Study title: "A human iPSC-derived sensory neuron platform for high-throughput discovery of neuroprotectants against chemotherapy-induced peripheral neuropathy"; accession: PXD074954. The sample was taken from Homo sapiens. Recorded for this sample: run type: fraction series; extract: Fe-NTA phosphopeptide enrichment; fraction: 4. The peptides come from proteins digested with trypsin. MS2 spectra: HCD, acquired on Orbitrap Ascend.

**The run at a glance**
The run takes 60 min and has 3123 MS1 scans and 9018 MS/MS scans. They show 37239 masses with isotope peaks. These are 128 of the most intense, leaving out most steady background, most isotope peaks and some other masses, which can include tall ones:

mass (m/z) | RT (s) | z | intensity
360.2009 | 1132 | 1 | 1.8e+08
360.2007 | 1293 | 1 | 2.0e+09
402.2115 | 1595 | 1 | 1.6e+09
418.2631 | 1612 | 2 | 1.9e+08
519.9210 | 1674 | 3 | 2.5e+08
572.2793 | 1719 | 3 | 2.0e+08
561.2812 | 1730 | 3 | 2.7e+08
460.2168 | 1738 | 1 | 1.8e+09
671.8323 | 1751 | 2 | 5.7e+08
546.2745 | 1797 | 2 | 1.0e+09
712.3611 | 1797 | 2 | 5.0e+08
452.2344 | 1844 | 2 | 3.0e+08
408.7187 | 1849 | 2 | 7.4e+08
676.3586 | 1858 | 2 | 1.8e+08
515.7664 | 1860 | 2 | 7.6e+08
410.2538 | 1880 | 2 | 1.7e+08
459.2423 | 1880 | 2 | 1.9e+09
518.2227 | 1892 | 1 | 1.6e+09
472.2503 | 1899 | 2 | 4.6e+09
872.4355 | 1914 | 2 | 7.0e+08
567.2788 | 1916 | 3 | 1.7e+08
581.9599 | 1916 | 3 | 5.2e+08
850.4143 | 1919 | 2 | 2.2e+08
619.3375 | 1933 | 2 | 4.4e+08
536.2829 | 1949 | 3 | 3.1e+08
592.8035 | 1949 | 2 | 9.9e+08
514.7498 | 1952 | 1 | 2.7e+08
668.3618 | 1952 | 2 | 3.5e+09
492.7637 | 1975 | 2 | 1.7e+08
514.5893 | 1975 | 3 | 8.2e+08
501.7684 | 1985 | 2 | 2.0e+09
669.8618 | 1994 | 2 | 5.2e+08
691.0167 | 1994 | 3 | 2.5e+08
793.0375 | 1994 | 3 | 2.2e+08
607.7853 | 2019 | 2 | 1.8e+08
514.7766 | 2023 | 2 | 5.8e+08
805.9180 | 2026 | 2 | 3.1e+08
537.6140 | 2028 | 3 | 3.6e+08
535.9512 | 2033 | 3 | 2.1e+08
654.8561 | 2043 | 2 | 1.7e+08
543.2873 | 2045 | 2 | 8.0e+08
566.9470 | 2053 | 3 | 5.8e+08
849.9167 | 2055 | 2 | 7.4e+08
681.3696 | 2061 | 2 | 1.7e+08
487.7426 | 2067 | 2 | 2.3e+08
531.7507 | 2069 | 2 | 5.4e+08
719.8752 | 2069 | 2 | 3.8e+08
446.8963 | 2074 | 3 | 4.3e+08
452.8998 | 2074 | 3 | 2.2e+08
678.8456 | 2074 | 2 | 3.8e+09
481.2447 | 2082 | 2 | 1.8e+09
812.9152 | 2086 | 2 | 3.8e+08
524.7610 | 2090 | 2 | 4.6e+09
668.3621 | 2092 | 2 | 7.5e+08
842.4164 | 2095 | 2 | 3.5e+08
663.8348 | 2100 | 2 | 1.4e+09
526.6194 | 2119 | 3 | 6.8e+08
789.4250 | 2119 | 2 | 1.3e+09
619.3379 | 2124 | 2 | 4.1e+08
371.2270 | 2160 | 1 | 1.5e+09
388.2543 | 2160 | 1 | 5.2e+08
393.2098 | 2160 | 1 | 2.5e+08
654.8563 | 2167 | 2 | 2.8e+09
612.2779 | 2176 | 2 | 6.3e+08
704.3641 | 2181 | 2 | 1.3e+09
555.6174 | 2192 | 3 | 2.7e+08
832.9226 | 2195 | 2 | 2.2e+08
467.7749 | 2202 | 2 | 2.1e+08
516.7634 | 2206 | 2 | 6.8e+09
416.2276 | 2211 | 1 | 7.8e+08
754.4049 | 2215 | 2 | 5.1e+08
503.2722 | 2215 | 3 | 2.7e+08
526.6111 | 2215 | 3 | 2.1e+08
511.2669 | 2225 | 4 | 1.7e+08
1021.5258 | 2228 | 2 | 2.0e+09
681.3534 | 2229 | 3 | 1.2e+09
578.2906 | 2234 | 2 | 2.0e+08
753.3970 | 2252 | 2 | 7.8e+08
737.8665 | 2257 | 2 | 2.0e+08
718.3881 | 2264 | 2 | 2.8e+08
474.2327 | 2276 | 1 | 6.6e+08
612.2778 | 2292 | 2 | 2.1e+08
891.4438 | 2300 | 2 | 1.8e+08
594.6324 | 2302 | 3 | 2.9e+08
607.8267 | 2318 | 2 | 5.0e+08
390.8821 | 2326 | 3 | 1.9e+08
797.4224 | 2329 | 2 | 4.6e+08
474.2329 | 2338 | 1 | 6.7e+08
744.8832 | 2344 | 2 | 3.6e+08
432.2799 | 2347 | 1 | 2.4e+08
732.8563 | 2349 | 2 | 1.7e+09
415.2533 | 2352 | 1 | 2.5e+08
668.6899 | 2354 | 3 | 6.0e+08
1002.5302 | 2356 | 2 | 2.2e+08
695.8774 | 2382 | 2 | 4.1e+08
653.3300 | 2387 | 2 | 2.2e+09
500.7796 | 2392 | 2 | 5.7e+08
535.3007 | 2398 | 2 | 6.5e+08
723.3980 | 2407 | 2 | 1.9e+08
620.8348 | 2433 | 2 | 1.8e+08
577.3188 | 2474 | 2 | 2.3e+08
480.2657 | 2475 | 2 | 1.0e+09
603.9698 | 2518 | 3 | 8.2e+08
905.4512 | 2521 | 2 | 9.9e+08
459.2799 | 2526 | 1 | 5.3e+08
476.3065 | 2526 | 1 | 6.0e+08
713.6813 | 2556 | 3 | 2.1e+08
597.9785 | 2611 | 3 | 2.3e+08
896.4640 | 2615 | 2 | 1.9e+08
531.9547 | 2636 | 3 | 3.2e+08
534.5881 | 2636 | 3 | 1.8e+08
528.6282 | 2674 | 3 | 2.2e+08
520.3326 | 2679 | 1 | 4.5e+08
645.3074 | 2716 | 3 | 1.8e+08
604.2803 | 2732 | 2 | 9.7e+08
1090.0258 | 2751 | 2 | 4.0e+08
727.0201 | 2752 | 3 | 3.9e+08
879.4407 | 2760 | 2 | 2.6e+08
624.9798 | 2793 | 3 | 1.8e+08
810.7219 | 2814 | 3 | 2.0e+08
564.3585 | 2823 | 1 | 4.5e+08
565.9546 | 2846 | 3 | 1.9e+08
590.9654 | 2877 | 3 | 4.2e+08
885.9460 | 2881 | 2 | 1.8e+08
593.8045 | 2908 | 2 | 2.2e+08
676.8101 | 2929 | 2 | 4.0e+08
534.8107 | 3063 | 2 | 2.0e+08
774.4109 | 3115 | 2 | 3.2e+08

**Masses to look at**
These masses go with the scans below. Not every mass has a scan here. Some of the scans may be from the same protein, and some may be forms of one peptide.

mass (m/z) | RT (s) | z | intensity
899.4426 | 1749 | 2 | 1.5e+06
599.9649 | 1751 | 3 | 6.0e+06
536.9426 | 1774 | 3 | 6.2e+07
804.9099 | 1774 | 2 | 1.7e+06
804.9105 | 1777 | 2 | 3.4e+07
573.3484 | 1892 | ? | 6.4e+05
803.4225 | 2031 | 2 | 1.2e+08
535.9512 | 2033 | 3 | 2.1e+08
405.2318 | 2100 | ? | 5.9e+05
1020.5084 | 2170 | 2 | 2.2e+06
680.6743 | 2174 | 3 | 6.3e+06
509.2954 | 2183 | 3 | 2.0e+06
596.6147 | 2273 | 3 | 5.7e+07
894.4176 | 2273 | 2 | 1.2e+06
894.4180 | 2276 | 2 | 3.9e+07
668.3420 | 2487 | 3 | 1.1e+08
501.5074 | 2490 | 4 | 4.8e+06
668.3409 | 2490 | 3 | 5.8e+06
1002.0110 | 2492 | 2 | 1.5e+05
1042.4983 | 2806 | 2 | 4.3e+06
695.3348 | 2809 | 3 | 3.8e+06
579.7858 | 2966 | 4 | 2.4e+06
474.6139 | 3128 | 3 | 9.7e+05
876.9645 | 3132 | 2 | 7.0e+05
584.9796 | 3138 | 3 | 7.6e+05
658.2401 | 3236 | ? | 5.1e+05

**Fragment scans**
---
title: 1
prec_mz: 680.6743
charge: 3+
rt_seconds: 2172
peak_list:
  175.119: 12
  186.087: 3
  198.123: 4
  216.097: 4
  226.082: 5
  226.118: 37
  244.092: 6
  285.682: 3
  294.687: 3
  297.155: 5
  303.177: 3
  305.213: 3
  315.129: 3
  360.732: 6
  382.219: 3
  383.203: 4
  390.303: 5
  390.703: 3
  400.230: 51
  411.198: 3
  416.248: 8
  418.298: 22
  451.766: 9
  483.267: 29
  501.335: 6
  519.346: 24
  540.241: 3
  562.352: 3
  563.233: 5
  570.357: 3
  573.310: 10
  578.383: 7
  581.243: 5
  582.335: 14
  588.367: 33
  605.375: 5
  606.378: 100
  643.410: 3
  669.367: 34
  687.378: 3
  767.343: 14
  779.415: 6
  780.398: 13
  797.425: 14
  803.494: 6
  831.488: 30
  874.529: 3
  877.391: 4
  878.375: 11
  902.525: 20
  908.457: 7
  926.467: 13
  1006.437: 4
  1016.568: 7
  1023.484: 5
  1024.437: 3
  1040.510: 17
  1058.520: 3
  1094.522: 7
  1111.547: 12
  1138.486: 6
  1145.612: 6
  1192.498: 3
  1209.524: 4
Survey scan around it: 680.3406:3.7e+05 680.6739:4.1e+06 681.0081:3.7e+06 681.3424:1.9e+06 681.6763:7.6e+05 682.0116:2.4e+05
Rank 1: (+304.21)-ITSPQANEQSVT(+79.97)PQR (99%)
Interpreted peaks: y1 (175.119) | y2 (303.177) | y3 (400.230) | y4 (581.243) | y6 (767.343) | y8 (1024.437) | y9 (1138.486) | y10 (1209.524) | b1 (418.298) | b2 (519.346) | b3 (606.378) | b5 (831.488) | b6 (902.525) | b7 (1016.568) | b8 (1145.612) | y3-H2O (382.219) | y3-NH3 (383.203) | y4-H3PO4 (483.267) | y4-H2O (563.233) | y5-H3PO4 (582.335) | y6-H3PO4 (669.367) | y7-H3PO4 (797.425) | y7-H2O (877.391) | y7-NH3 (878.375) | y8-H3PO4 (926.467) | y8-H2O (1006.437) | y9-H3PO4 (1040.510) | y10-H3PO4 (1111.547) | y10-NH3 (1192.498) | b2-H2O (501.335) | b3-H2O (588.367) | a1 (390.303) | a3 (578.383) | a5 (803.494) | a6 (874.529) | internal AN (186.087) | internal PQ-CO (198.123) | internal QS (216.097) | internal NE-H2O (226.082) | internal PQ (226.118) | internal NE (244.092) | internal PQA (297.155) | internal ANE (315.129) | internal PQAN (411.198) | internal PQANE (540.241) | tag ion (305.213)

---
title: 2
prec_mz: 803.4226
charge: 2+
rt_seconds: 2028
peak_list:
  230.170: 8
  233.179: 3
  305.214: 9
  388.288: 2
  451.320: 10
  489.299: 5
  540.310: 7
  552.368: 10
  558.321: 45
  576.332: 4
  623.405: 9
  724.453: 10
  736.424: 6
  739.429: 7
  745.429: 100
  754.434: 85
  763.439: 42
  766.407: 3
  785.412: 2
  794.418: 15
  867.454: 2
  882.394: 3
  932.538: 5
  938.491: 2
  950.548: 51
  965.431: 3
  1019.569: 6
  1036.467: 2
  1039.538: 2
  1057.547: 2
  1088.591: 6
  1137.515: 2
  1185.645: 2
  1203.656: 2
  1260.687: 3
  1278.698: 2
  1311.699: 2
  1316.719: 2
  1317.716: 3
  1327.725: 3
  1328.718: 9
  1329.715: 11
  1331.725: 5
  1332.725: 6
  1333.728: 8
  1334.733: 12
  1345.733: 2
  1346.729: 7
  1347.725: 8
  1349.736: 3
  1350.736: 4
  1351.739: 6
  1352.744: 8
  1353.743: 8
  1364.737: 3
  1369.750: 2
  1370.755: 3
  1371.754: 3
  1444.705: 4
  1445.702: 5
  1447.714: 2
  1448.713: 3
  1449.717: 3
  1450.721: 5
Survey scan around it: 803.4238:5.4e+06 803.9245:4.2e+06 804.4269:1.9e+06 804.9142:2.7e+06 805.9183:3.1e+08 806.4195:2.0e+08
Rank 1: (+304.21)-PSS(+79.97)PETATK(+304.21) (99%)
Interpreted peaks: y1 (451.320) | y2 (552.368) | y3 (623.405) | y4 (724.453) | y6 (950.548) | b2 (489.299) | b5 (882.394) | y6-H2O (932.538) | y7-H3PO4 (1019.569) | b3-H3PO4 (558.321) | b6-H2O (965.431) | b7-H2O (1036.467) | b8-H3PO4 (1057.547) | b8-H2O (1137.515) | precursor-H3PO4²⁺ (754.434) | precursor-H2O²⁺ (794.418) | tag ion (305.214)

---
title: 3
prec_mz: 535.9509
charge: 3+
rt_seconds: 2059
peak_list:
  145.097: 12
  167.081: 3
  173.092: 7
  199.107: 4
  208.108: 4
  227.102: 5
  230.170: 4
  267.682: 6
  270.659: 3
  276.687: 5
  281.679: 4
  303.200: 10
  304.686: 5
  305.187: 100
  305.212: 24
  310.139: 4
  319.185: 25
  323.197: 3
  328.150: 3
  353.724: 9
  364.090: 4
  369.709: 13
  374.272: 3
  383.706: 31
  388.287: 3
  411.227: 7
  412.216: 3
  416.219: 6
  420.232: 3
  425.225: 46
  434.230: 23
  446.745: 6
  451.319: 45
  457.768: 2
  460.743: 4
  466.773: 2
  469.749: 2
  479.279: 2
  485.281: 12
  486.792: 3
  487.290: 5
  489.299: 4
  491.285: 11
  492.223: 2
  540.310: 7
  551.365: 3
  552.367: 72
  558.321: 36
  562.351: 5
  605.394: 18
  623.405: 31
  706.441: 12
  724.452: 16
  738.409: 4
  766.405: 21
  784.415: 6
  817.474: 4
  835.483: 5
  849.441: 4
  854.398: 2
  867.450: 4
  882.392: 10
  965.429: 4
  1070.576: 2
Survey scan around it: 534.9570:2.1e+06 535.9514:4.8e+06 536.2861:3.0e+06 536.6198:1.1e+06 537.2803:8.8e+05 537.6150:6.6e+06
The same neutral mass as scan 2, at another charge. Recurring here: that scan's b2, b5, y1, y2, y3 and y4.
Rank 1: (+304.21)-PSS(+79.97)PETATK(+304.21) (98%)
Interpreted peaks: y1 (451.319) | y2 (552.367) | y2²⁺ (276.687) | y3 (623.405) | y4 (724.452) | b2 (489.299) | b5 (882.392) | y2-H2O²⁺ (267.682) | y3-H2O (605.394) | y3-H2O²⁺ (303.200) | y4-H2O (706.441) | y4-H2O²⁺ (353.724) | y5-H2O (835.483) | y6-H2O²⁺ (466.773) | b3-H3PO4 (558.321) | b5-H3PO4 (784.415) | b6-H2O (965.429) | a1 (374.272) | a5 (854.398) | internal PET-H2O (310.139) | internal PET (328.150) | tag ion (305.212)

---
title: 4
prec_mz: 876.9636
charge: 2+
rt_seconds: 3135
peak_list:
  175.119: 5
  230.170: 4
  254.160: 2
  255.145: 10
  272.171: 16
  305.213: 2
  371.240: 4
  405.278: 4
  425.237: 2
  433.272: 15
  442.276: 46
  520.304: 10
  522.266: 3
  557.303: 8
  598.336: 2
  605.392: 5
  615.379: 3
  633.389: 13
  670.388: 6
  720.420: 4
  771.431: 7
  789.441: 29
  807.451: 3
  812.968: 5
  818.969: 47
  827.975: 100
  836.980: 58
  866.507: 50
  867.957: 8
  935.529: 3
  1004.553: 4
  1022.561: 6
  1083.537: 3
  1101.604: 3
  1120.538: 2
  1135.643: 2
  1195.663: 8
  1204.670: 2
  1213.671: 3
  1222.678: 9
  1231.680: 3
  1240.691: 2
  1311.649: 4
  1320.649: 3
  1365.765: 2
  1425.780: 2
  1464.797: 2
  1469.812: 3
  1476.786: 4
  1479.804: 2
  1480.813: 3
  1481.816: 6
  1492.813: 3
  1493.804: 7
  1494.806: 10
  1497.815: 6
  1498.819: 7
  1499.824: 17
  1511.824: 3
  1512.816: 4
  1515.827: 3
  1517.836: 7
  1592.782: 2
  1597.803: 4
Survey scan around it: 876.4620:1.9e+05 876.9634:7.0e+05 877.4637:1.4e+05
Rank 1: (+304.21)-QSISS(+79.97)PVLDAVPR (99%)
Interpreted peaks: y1 (175.119) | y2 (272.171) | y3 (371.240) | y4 (442.276) | y5 (557.303) | y6 (670.388) | y8 (866.507) | y10 (1120.538) | y12 (1320.649) | b1 (433.272) | b2 (520.304) | b3 (633.389) | b4 (720.420) | b7 (1083.537) | b9 (1311.649) | y2-H2O (254.160) | y2-NH3 (255.145) | y9-H3PO4 (935.529) | y10-H3PO4 (1022.561) | y11-H3PO4 (1135.643) | y12-H3PO4 (1222.678) | b3-H2O (615.379) | b5-H3PO4 (789.441) | b9-H3PO4 (1213.671) | a1 (405.278) | a3 (605.392) | precursor-H3PO4²⁺ (827.975) | precursor-H2O²⁺ (867.957) | internal PVLD (425.237) | tag ion (305.213)

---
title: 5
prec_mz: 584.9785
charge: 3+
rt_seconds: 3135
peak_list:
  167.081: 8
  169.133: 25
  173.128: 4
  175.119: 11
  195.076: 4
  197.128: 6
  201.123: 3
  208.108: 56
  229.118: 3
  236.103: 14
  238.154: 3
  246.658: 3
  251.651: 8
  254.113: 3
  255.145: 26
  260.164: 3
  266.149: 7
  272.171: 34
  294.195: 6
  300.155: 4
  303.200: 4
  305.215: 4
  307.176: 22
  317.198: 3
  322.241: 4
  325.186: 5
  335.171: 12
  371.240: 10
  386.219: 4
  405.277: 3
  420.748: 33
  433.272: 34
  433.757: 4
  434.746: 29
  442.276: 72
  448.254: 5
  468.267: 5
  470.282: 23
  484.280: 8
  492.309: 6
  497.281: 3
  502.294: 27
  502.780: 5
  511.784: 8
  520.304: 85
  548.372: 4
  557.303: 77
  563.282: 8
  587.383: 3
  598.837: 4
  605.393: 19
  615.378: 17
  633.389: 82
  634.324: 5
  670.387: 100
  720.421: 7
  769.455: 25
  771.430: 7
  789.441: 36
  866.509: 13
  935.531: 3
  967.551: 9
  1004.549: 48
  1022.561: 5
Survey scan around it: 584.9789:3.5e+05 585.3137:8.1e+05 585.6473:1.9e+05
The same neutral mass as scan 4, in a different charge state and at about the same time. Recurring here: that scan's b4, y1, y2, y3, y4, y5, y6 and y8.
Rank 1: (+304.21)-QSISS(+79.97)PVLDAVPR (99%)
Interpreted peaks: y1 (175.119) | y2 (272.171) | y3 (371.240) | y4 (442.276) | y5 (557.303) | y6 (670.387) | y7 (769.455) | y8 (866.509) | y8²⁺ (433.757) | b1 (433.272) | b2 (520.304) | b3 (633.389) | b4 (720.421) | y2-NH3 (255.145) | y9-H3PO4 (935.531) | y9-H3PO4²⁺ (468.267) | y10-H3PO4 (1022.561) | y10-H3PO4²⁺ (511.784) | b2-H2O (502.294) | b3-H2O (615.378) | b5-H3PO4 (789.441) | a1 (405.277) | a2 (492.309) | a3 (605.393) | internal PV-CO (169.133) | internal SI-CO (173.128) | internal PV (197.128) | internal SI (201.123) | internal LD (229.118) | internal LDA (300.155) | tag ion (305.215)

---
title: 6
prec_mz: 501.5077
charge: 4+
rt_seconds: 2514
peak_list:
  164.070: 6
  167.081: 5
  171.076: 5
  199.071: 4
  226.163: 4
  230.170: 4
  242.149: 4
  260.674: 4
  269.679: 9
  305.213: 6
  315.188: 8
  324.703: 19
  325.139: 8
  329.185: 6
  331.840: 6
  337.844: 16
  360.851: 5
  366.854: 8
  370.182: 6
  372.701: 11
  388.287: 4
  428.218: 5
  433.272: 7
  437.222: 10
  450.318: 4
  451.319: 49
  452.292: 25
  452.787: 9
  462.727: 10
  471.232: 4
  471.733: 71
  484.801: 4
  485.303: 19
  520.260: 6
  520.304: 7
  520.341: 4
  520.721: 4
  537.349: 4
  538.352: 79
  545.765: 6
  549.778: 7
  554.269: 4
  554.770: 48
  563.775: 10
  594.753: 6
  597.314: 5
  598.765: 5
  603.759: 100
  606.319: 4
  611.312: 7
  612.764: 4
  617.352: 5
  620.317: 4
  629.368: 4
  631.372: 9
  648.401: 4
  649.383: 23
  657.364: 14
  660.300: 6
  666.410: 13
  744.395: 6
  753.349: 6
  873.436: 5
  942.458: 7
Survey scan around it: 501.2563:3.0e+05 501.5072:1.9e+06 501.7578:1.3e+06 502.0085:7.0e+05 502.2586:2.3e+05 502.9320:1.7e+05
Rank 1: (+304.21)-QSHSES(+79.97)PSLQSK(+304.21) (99%)
Interpreted peaks: y1 (451.319) | y1²⁺ (226.163) | y2 (538.352) | y2²⁺ (269.679) | y3 (666.410) | b1 (433.272) | b2 (520.304) | b3 (657.364) | b3²⁺ (329.185) | b4 (744.395) | b4²⁺ (372.701) | b5 (873.436) | b5²⁺ (437.222) | b6²⁺ (520.721) | b8²⁺ (612.764) | y2-H2O (520.341) | y2-H2O²⁺ (260.674) | y3-H2O (648.401) | y3-NH3 (649.383) | y3-H2O²⁺ (324.703) | b5-H2O²⁺ (428.218) | b6-H3PO4 (942.458) | b6-H3PO4²⁺ (471.733) | b7-H3PO4²⁺ (520.260) | b8-H3PO4²⁺ (563.775) | b8-H2O²⁺ (603.759) | b9-H3PO4²⁺ (620.317) | b9-H2O²⁺ (660.300) | a3 (629.368) | internal LQ (242.149) | tag ion (305.213)

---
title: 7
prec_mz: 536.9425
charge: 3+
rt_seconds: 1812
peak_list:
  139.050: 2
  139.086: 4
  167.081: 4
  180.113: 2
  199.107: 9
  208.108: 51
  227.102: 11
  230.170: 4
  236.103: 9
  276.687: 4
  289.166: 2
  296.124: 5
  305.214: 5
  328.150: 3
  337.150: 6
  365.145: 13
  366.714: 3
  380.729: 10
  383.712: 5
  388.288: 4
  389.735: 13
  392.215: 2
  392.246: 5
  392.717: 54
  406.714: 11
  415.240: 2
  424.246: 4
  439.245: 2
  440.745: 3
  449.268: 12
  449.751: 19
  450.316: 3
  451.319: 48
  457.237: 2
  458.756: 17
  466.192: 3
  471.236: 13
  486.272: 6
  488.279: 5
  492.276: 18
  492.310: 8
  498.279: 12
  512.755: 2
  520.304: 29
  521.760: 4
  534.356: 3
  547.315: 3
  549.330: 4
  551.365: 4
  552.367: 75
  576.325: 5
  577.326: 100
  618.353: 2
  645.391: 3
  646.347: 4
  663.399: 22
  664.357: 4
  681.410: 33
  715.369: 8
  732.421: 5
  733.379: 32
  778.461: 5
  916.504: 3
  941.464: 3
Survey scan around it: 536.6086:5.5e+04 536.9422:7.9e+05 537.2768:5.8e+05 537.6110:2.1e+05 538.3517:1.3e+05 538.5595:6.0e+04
Rank 1: (+304.21)-SGAGSS(+79.97)PETK(+304.21) (99%)
Interpreted peaks: y1 (451.319) | y2 (552.367) | y2²⁺ (276.687) | y3 (681.410) | y4 (778.461) | y4²⁺ (389.735) | b1 (392.246) | b2 (449.268) | b3 (520.304) | b4 (577.326) | b5 (664.357) | y2-H2O (534.356) | y3-H2O (663.399) | y4-H2O²⁺ (380.729) | y5-H3PO4²⁺ (424.246) | b5-H2O (646.347) | b6-H3PO4 (733.379) | a3 (492.310) | a4 (549.330) | internal PE-CO (199.107) | internal PE (227.102) | internal PET (328.150) | tag ion (305.214)

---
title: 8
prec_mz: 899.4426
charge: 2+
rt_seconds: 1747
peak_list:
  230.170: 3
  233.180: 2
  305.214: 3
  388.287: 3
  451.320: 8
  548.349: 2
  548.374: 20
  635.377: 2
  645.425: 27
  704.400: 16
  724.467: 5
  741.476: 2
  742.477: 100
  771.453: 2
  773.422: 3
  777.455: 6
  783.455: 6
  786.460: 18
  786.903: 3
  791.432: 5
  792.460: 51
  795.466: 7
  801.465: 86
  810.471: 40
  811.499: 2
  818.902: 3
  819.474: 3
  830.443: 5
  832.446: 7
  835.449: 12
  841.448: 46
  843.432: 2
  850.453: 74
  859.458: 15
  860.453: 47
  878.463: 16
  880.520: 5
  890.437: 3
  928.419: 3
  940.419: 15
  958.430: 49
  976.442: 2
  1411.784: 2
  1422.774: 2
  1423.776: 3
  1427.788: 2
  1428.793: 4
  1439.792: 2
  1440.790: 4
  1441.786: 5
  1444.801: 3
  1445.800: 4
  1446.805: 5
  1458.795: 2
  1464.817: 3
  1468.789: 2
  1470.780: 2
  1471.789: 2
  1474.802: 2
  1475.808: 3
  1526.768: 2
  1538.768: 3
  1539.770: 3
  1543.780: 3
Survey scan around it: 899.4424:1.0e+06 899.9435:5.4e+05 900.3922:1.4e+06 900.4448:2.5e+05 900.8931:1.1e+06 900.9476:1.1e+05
Rank 1: (+304.21)-SRSSS(+79.97)S(+79.97)PPPK(+304.21) (50%); (+304.21)-SRSS(+79.97)SS(+79.97)PPPK(+304.21) (45%)
Interpreted peaks (best match): y1 (451.320) | y2 (548.374) | y3 (645.425) | y4 (742.477) | b2 (548.349) | b3 (635.377) | y4-H2O (724.467) | y5-H3PO4 (811.499) | b4-H2O (704.400) | b5-H3PO4 (791.432) | b6-H3PO4 (958.430) | precursor-H3PO4²⁺ (850.453) | precursor-H2O²⁺ (890.437) | tag ion (305.214)

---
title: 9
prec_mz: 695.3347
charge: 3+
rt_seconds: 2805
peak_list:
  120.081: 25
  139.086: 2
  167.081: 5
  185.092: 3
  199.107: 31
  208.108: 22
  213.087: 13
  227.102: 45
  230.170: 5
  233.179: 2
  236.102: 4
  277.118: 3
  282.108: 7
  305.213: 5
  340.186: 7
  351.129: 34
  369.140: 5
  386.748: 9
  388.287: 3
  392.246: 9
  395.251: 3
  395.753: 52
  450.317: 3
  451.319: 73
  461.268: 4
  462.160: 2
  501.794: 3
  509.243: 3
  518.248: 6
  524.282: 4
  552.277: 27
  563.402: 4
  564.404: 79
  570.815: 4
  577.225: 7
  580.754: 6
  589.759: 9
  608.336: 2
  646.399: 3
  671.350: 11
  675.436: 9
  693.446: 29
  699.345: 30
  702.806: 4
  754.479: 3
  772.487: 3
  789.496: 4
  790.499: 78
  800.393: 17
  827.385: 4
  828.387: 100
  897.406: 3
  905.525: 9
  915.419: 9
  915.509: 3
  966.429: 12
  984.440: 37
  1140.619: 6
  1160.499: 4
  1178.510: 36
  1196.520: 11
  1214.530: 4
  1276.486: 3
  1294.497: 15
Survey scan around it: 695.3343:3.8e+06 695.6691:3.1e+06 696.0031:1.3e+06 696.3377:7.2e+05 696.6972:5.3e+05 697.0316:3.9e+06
Rank 1: (+304.21)-SC(+57.02)FESS(+79.97)PDPELK(+304.21) (98%)
Interpreted peaks: y1 (451.319) | y2 (564.404) | y3 (693.446) | y4 (790.499) | y4²⁺ (395.753) | y5 (905.525) | y6²⁺ (501.794) | b1 (392.246) | b2 (552.277) | b3 (699.345) | b4 (828.387) | b5 (915.419) | b8 (1294.497) | y3-H2O (675.436) | y4-H2O (772.487) | y4-H2O²⁺ (386.748) | b5-H2O (897.406) | b6-H3PO4 (984.440) | b8-H3PO4 (1196.520) | b8-H2O (1276.486) | a2 (524.282) | a3 (671.350) | a4 (800.393) | internal PD-CO (185.092) | internal PE-CO (199.107) | internal PD (213.087) | internal PE (227.102) | internal FE (277.118) | internal PEL (340.186) | immonium F (120.081) | tag ion (305.213)

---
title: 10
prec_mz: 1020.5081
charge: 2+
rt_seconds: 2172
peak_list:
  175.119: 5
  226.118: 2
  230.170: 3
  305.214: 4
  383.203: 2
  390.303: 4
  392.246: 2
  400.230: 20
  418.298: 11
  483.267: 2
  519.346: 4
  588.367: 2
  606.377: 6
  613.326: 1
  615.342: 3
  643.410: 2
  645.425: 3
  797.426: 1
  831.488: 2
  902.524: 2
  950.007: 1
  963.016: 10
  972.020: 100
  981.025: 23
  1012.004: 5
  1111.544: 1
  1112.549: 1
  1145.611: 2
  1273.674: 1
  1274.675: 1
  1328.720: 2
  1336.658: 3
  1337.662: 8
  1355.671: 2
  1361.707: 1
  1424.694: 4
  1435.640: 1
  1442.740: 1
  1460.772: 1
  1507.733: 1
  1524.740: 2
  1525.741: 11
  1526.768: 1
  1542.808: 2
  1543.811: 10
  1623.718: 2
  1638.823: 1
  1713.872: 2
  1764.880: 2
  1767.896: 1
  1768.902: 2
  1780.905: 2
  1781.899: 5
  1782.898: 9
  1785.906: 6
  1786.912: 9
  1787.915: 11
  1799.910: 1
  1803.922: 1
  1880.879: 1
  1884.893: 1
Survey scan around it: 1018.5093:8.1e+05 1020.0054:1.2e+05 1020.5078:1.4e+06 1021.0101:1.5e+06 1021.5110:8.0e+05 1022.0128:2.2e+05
Same neutral mass as scan 1, at another charge and at about the same time. Shared peaks include scan 1's b1, b2, b3, b5, b6, b8, y1 and y3.
Rank 1: (+304.21)-ITSPQANEQSVT(+79.97)PQR (95%)
Interpreted peaks: y1 (175.119) | y3 (400.230) | b1 (418.298) | b2 (519.346) | b3 (606.377) | b5 (831.488) | b6 (902.524) | b8 (1145.611) | b9 (1273.674) | y3-NH3 (383.203) | y4-H3PO4 (483.267) | y7-H3PO4 (797.426) | y10-H3PO4 (1111.544) | y12-H3PO4 (1336.658) | y14-H3PO4 (1524.740) | b3-H2O (588.367) | b11-NH3 (1442.740) | b12-H3PO4 (1542.808) | a1 (390.303) | tag ion (305.214) | y10-H3PO4 13C (1112.549) | b9 13C (1274.675)

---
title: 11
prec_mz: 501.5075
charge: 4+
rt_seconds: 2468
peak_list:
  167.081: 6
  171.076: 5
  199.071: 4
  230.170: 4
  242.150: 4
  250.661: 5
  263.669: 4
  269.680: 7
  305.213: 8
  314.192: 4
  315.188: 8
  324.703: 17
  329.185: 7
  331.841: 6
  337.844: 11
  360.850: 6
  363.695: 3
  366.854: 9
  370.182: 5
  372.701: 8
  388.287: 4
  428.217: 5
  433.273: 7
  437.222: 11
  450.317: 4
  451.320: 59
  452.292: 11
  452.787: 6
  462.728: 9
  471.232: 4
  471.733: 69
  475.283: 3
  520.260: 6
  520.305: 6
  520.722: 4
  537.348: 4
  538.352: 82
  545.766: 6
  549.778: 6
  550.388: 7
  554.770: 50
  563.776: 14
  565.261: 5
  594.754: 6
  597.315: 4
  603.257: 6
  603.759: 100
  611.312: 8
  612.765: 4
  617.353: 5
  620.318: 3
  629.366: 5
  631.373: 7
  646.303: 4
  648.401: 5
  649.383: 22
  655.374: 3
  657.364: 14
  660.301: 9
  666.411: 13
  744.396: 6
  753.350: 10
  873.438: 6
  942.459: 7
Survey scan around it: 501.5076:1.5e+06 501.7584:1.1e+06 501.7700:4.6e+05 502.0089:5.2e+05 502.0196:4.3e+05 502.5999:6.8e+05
The same precursor as scan 6. Shared peaks include that scan's b5, b5²⁺, b6²⁺, b8²⁺, y1, y2, y2²⁺ and y3.
Rank 1: (+304.21)-QSHSES(+79.97)PSLQSK(+304.21) (99%)
Interpreted peaks: y1 (451.320) | y2 (538.352) | y2²⁺ (269.680) | y3 (666.411) | b1 (433.273) | b2 (520.305) | b3 (657.364) | b3²⁺ (329.185) | b4 (744.396) | b4²⁺ (372.701) | b5 (873.438) | b5²⁺ (437.222) | b6²⁺ (520.722) | b8²⁺ (612.765) | y3-H2O (648.401) | y3-NH3 (649.383) | y3-H2O²⁺ (324.703) | b4-H2O²⁺ (363.695) | b5-H2O²⁺ (428.217) | b6-H3PO4 (942.459) | b6-H3PO4²⁺ (471.733) | b7-H3PO4²⁺ (520.260) | b8-H3PO4²⁺ (563.776) | b8-H2O²⁺ (603.759) | b9-H3PO4²⁺ (620.318) | b9-H2O²⁺ (660.301) | a3 (629.366) | internal LQ (242.150) | tag ion (305.213)

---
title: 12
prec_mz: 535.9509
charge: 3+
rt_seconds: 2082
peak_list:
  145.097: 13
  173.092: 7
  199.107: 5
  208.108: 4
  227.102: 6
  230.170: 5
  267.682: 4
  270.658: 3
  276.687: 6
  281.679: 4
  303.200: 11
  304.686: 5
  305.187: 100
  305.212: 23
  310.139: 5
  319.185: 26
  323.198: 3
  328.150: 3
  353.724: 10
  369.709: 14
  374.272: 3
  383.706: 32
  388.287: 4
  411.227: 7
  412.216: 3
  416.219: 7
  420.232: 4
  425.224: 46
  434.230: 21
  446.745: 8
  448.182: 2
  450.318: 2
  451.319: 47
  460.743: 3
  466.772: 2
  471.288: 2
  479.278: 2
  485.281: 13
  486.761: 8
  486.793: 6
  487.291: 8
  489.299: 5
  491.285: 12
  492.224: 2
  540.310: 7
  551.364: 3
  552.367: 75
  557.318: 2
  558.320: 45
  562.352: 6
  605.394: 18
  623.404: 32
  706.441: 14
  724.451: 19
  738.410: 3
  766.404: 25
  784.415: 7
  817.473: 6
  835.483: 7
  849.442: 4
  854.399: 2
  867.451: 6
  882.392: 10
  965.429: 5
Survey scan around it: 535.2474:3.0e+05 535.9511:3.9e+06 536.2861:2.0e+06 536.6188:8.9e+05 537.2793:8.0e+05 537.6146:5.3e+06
Same precursor as scan 3 and at about the same time. Shared peaks include that scan's b2, b5, y1, y2, y2²⁺, y3 and y4.
Rank 1: (+304.21)-PSS(+79.97)PETATK(+304.21) (98%)
Interpreted peaks: y1 (451.319) | y2 (552.367) | y2²⁺ (276.687) | y3 (623.404) | y4 (724.451) | b2 (489.299) | b5 (882.392) | y2-H2O²⁺ (267.682) | y3-H2O (605.394) | y3-H2O²⁺ (303.200) | y4-H2O (706.441) | y4-H2O²⁺ (353.724) | y5-H2O (835.483) | y6-H2O²⁺ (466.772) | b2-H2O (471.288) | b3-H3PO4 (558.320) | b5-H3PO4 (784.415) | b6-H2O (965.429) | a1 (374.272) | a5 (854.399) | internal TA-CO (145.097) | internal TA (173.092) | internal PE-CO (199.107) | internal PE (227.102) | internal PET-H2O (310.139) | internal PET (328.150) | tag ion (305.212)

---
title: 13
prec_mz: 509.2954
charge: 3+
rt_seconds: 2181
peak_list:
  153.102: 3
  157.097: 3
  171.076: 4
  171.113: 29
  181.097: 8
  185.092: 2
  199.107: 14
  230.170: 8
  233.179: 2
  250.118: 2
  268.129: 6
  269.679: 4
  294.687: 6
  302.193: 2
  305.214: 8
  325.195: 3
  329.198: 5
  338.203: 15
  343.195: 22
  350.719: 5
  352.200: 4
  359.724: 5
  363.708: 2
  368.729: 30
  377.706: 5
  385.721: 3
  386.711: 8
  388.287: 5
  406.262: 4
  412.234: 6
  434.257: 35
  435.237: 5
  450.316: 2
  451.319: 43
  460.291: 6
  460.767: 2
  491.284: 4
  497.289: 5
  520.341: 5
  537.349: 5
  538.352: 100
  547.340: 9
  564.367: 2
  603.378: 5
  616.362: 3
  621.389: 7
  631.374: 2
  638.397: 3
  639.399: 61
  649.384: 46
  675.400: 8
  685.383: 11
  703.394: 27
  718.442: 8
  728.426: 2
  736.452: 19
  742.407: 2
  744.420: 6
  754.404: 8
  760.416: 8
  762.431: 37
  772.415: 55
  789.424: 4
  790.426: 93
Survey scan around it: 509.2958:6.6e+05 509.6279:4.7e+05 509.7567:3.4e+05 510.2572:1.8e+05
Rank 1: (+304.21)-EISS(-18.01)SPTSK(+304.21) (50%); (+304.21)-EIS(-18.01)SSPTSK(+304.21) (40%)
Interpreted peaks (best match): y1 (451.319) | y2 (538.352) | y2²⁺ (269.679) | y3 (639.399) | y4 (736.452) | y4²⁺ (368.729) | b1 (434.257) | b2 (547.340) | b4 (703.394) | b5 (790.426) | y2-H2O (520.341) | y3-H2O (621.389) | y4-H2O (718.442) | y4-H2O²⁺ (359.724) | b3-H2O (616.362) | b4-H2O (685.383) | b5-H2O (772.415) | a1 (406.262) | a4 (675.400) | a5 (762.431) | internal SP-CO (157.097) | internal PT-CO (171.113) | internal PT-H2O (181.097) | internal SP (185.092) | internal PT (199.107) | tag ion (305.214)

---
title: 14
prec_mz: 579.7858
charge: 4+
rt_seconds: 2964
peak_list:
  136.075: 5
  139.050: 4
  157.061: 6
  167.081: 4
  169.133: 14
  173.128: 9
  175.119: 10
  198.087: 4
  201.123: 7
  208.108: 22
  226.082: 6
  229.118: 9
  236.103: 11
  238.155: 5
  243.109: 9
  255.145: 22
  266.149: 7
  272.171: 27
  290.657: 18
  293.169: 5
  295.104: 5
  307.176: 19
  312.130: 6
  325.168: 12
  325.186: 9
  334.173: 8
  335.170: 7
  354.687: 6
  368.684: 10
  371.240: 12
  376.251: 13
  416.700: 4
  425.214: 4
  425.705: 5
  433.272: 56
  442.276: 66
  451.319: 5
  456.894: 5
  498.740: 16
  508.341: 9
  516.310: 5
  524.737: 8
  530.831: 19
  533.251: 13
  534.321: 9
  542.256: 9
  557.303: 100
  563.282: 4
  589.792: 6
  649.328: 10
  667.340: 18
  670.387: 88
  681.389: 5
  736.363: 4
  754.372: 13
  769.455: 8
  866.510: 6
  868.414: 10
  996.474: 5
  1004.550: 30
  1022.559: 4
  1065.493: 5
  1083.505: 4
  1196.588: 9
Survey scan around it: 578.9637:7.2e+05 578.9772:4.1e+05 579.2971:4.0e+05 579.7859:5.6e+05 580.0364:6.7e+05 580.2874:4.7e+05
Relative to scan 5, this peptide measures about 563.20 Da heavier. The peaks in common include scan 5's y1, y2, y3, y4, y5, y6, y7 and y8. Moved by the same mass: that scan's b1 to 996.474 (b7 here), b2 to 1083.505 (b8 here), b3 to 1196.588 (b9 here).
Rank 1: (+304.21)-AGM(+15.99)SSNQSISS(+79.97)PVLDAVPR (80%); (+304.21)-AGM(+15.99)SSNQSIS(+79.97)SPVLDAVPR (15%)
Interpreted peaks (best match): y1 (175.119) | y2 (272.171) | y3 (371.240) | y4 (442.276) | y5 (557.303) | y6 (670.387) | y7 (769.455) | y8 (866.510) | b1 (376.251) | b2 (433.272) | b4 (667.340) | b5 (754.372) | b6 (868.414) | b7 (996.474) | b8 (1083.505) | b9 (1196.588) | y2-NH3 (255.145) | y10-H3PO4 (1022.559) | b3-CH4SO (516.310) | b4-H2O (649.328) | b5-H2O (736.363) | b8-H2O (1065.493) | internal SI-CO (173.128) | internal SI (201.123) | internal LD (229.118) | internal NQ (243.109)

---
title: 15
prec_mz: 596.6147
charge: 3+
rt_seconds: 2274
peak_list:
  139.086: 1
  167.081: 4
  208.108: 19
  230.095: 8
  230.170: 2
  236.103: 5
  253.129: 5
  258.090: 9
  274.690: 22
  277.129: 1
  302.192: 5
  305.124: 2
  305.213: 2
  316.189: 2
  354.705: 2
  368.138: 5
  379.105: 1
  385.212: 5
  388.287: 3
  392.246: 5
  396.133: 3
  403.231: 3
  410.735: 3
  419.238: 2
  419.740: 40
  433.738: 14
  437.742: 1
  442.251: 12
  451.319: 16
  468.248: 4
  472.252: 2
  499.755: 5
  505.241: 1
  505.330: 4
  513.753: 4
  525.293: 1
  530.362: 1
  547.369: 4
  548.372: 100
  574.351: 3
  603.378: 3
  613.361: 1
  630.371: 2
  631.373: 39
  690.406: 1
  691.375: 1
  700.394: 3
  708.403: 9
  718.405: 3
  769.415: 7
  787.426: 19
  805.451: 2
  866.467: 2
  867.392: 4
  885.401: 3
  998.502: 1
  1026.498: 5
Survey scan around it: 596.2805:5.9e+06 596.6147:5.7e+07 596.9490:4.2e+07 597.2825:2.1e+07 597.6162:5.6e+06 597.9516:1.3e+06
Rank 1: (+304.21)-SLS(+79.97)GSS(+79.97)PC(+57.02)PK(+304.21) (95%)
Interpreted peaks: y1 (451.319) | y2 (548.372) | y2²⁺ (274.690) | y3 (708.403) | y3²⁺ (354.705) | y4 (805.451) | y4²⁺ (403.231) | b1 (392.246) | b2 (505.330) | y2-H2O (530.362) | y3-NH3 (691.375) | y5-H3PO4²⁺ (437.742) | b3-H3PO4 (574.351) | b4-H3PO4 (631.373) | b5-H3PO4 (718.405) | b6-H3PO4 (885.401) | internal PC(+57.02)-CO (230.095) | internal PC(+57.02) (258.090) | tag ion (305.213)

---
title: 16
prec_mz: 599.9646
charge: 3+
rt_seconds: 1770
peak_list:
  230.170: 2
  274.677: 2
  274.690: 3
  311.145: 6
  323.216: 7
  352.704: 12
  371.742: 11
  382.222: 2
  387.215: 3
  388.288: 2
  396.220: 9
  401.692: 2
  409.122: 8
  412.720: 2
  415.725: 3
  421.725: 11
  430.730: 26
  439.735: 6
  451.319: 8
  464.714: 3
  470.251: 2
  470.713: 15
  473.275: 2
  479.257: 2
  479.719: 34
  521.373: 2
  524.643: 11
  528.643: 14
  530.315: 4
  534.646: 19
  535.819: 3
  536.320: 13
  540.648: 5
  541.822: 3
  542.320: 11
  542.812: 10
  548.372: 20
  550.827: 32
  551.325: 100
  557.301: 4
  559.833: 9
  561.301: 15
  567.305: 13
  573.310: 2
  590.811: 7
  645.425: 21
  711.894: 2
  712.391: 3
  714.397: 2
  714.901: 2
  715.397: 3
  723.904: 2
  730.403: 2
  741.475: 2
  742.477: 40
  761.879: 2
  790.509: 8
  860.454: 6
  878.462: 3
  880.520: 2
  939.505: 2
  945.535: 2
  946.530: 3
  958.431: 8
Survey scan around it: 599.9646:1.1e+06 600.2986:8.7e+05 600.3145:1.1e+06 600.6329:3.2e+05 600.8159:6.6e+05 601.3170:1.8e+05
Rank 1: (+304.21)-SRSS(+79.97)SS(+79.97)PPPK(+304.21) (45%); (+304.21)-SRS(+79.97)SSS(+79.97)PPPK(+304.21) (30%); (+304.21)-S(+79.97)RSSSS(+79.97)PPPK(+304.21) (15%)
Interpreted peaks (best match): y1 (451.319) | y2 (548.372) | y2²⁺ (274.690) | y3 (645.425) | y3²⁺ (323.216) | y4 (742.477) | y4²⁺ (371.742) | b2²⁺ (274.677) | b4²⁺ (401.692) | b4-H3PO4²⁺ (352.704) | b5-H3PO4²⁺ (396.220) | b6-H3PO4 (958.431) | b6-H3PO4²⁺ (479.719) | precursor-H3PO4³⁺ (567.305)

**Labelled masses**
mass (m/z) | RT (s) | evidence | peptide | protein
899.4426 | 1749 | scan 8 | (+304.21)-SRSSS(+79.97)S(+79.97)PPPK(+304.21) (site uncertain) | SRRM2
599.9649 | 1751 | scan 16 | (+304.21)-SRSS(+79.97)SS(+79.97)PPPK(+304.21) (site uncertain) | SRRM2
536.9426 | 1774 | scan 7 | (+304.21)-SGAGSS(+79.97)PETK(+304.21) | SRRM2
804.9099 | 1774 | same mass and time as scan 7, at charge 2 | (+304.21)-SGAGSS(+79.97)PETK(+304.21) | SRRM2
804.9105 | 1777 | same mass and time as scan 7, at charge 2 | (+304.21)-SGAGSS(+79.97)PETK(+304.21) | SRRM2
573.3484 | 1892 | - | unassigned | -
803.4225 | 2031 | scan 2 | (+304.21)-PSS(+79.97)PETATK(+304.21) | SRRM2
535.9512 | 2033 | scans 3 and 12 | (+304.21)-PSS(+79.97)PETATK(+304.21) | SRRM2
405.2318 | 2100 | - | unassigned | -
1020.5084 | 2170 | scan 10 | (+304.21)-ITSPQANEQSVT(+79.97)PQR | SRRM2
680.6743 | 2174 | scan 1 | (+304.21)-ITSPQANEQSVT(+79.97)PQR | SRRM2
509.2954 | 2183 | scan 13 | (+304.21)-EISS(-18.01)SPTSK(+304.21) (site uncertain) | SRRM2
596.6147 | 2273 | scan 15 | (+304.21)-SLS(+79.97)GSS(+79.97)PC(+57.02)PK(+304.21) | SRRM2
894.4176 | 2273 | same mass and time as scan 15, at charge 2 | (+304.21)-SLS(+79.97)GSS(+79.97)PC(+57.02)PK(+304.21) | SRRM2
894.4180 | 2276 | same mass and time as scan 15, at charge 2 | (+304.21)-SLS(+79.97)GSS(+79.97)PC(+57.02)PK(+304.21) | SRRM2
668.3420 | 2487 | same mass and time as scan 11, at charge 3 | (+304.21)-QSHSES(+79.97)PSLQSK(+304.21) | SRRM2
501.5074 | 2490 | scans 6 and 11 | (+304.21)-QSHSES(+79.97)PSLQSK(+304.21) | SRRM2
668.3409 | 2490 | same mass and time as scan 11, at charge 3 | (+304.21)-QSHSES(+79.97)PSLQSK(+304.21) | SRRM2
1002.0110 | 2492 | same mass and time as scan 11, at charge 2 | (+304.21)-QSHSES(+79.97)PSLQSK(+304.21) | SRRM2
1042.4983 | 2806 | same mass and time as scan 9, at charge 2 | (+304.21)-SC(+57.02)FESS(+79.97)PDPELK(+304.21) | SRRM2
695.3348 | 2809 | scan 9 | (+304.21)-SC(+57.02)FESS(+79.97)PDPELK(+304.21) | SRRM2
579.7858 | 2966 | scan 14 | (+304.21)-AGM(+15.99)SSNQSISS(+79.97)PVLDAVPR (site uncertain) | SRRM2
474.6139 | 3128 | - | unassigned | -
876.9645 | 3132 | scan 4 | (+304.21)-QSISS(+79.97)PVLDAVPR | SRRM2
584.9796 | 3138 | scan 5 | (+304.21)-QSISS(+79.97)PVLDAVPR | SRRM2
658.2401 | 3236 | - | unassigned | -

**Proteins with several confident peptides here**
- Scans 1, 2, 3, 4, 5, 6, 7, 8, 9, 10, 11, 12, 13, 14, 15 and 16: 10 peptides of Serine/arginine repetitive matrix protein 2 (SRRM2, Q9UQ35). These scans cover residues 321-329, 452-460, 778-787, 815-824, 855-869, 871-882, 1078-1089, 1214-1223 and 1394-1412 of its 2752 residues.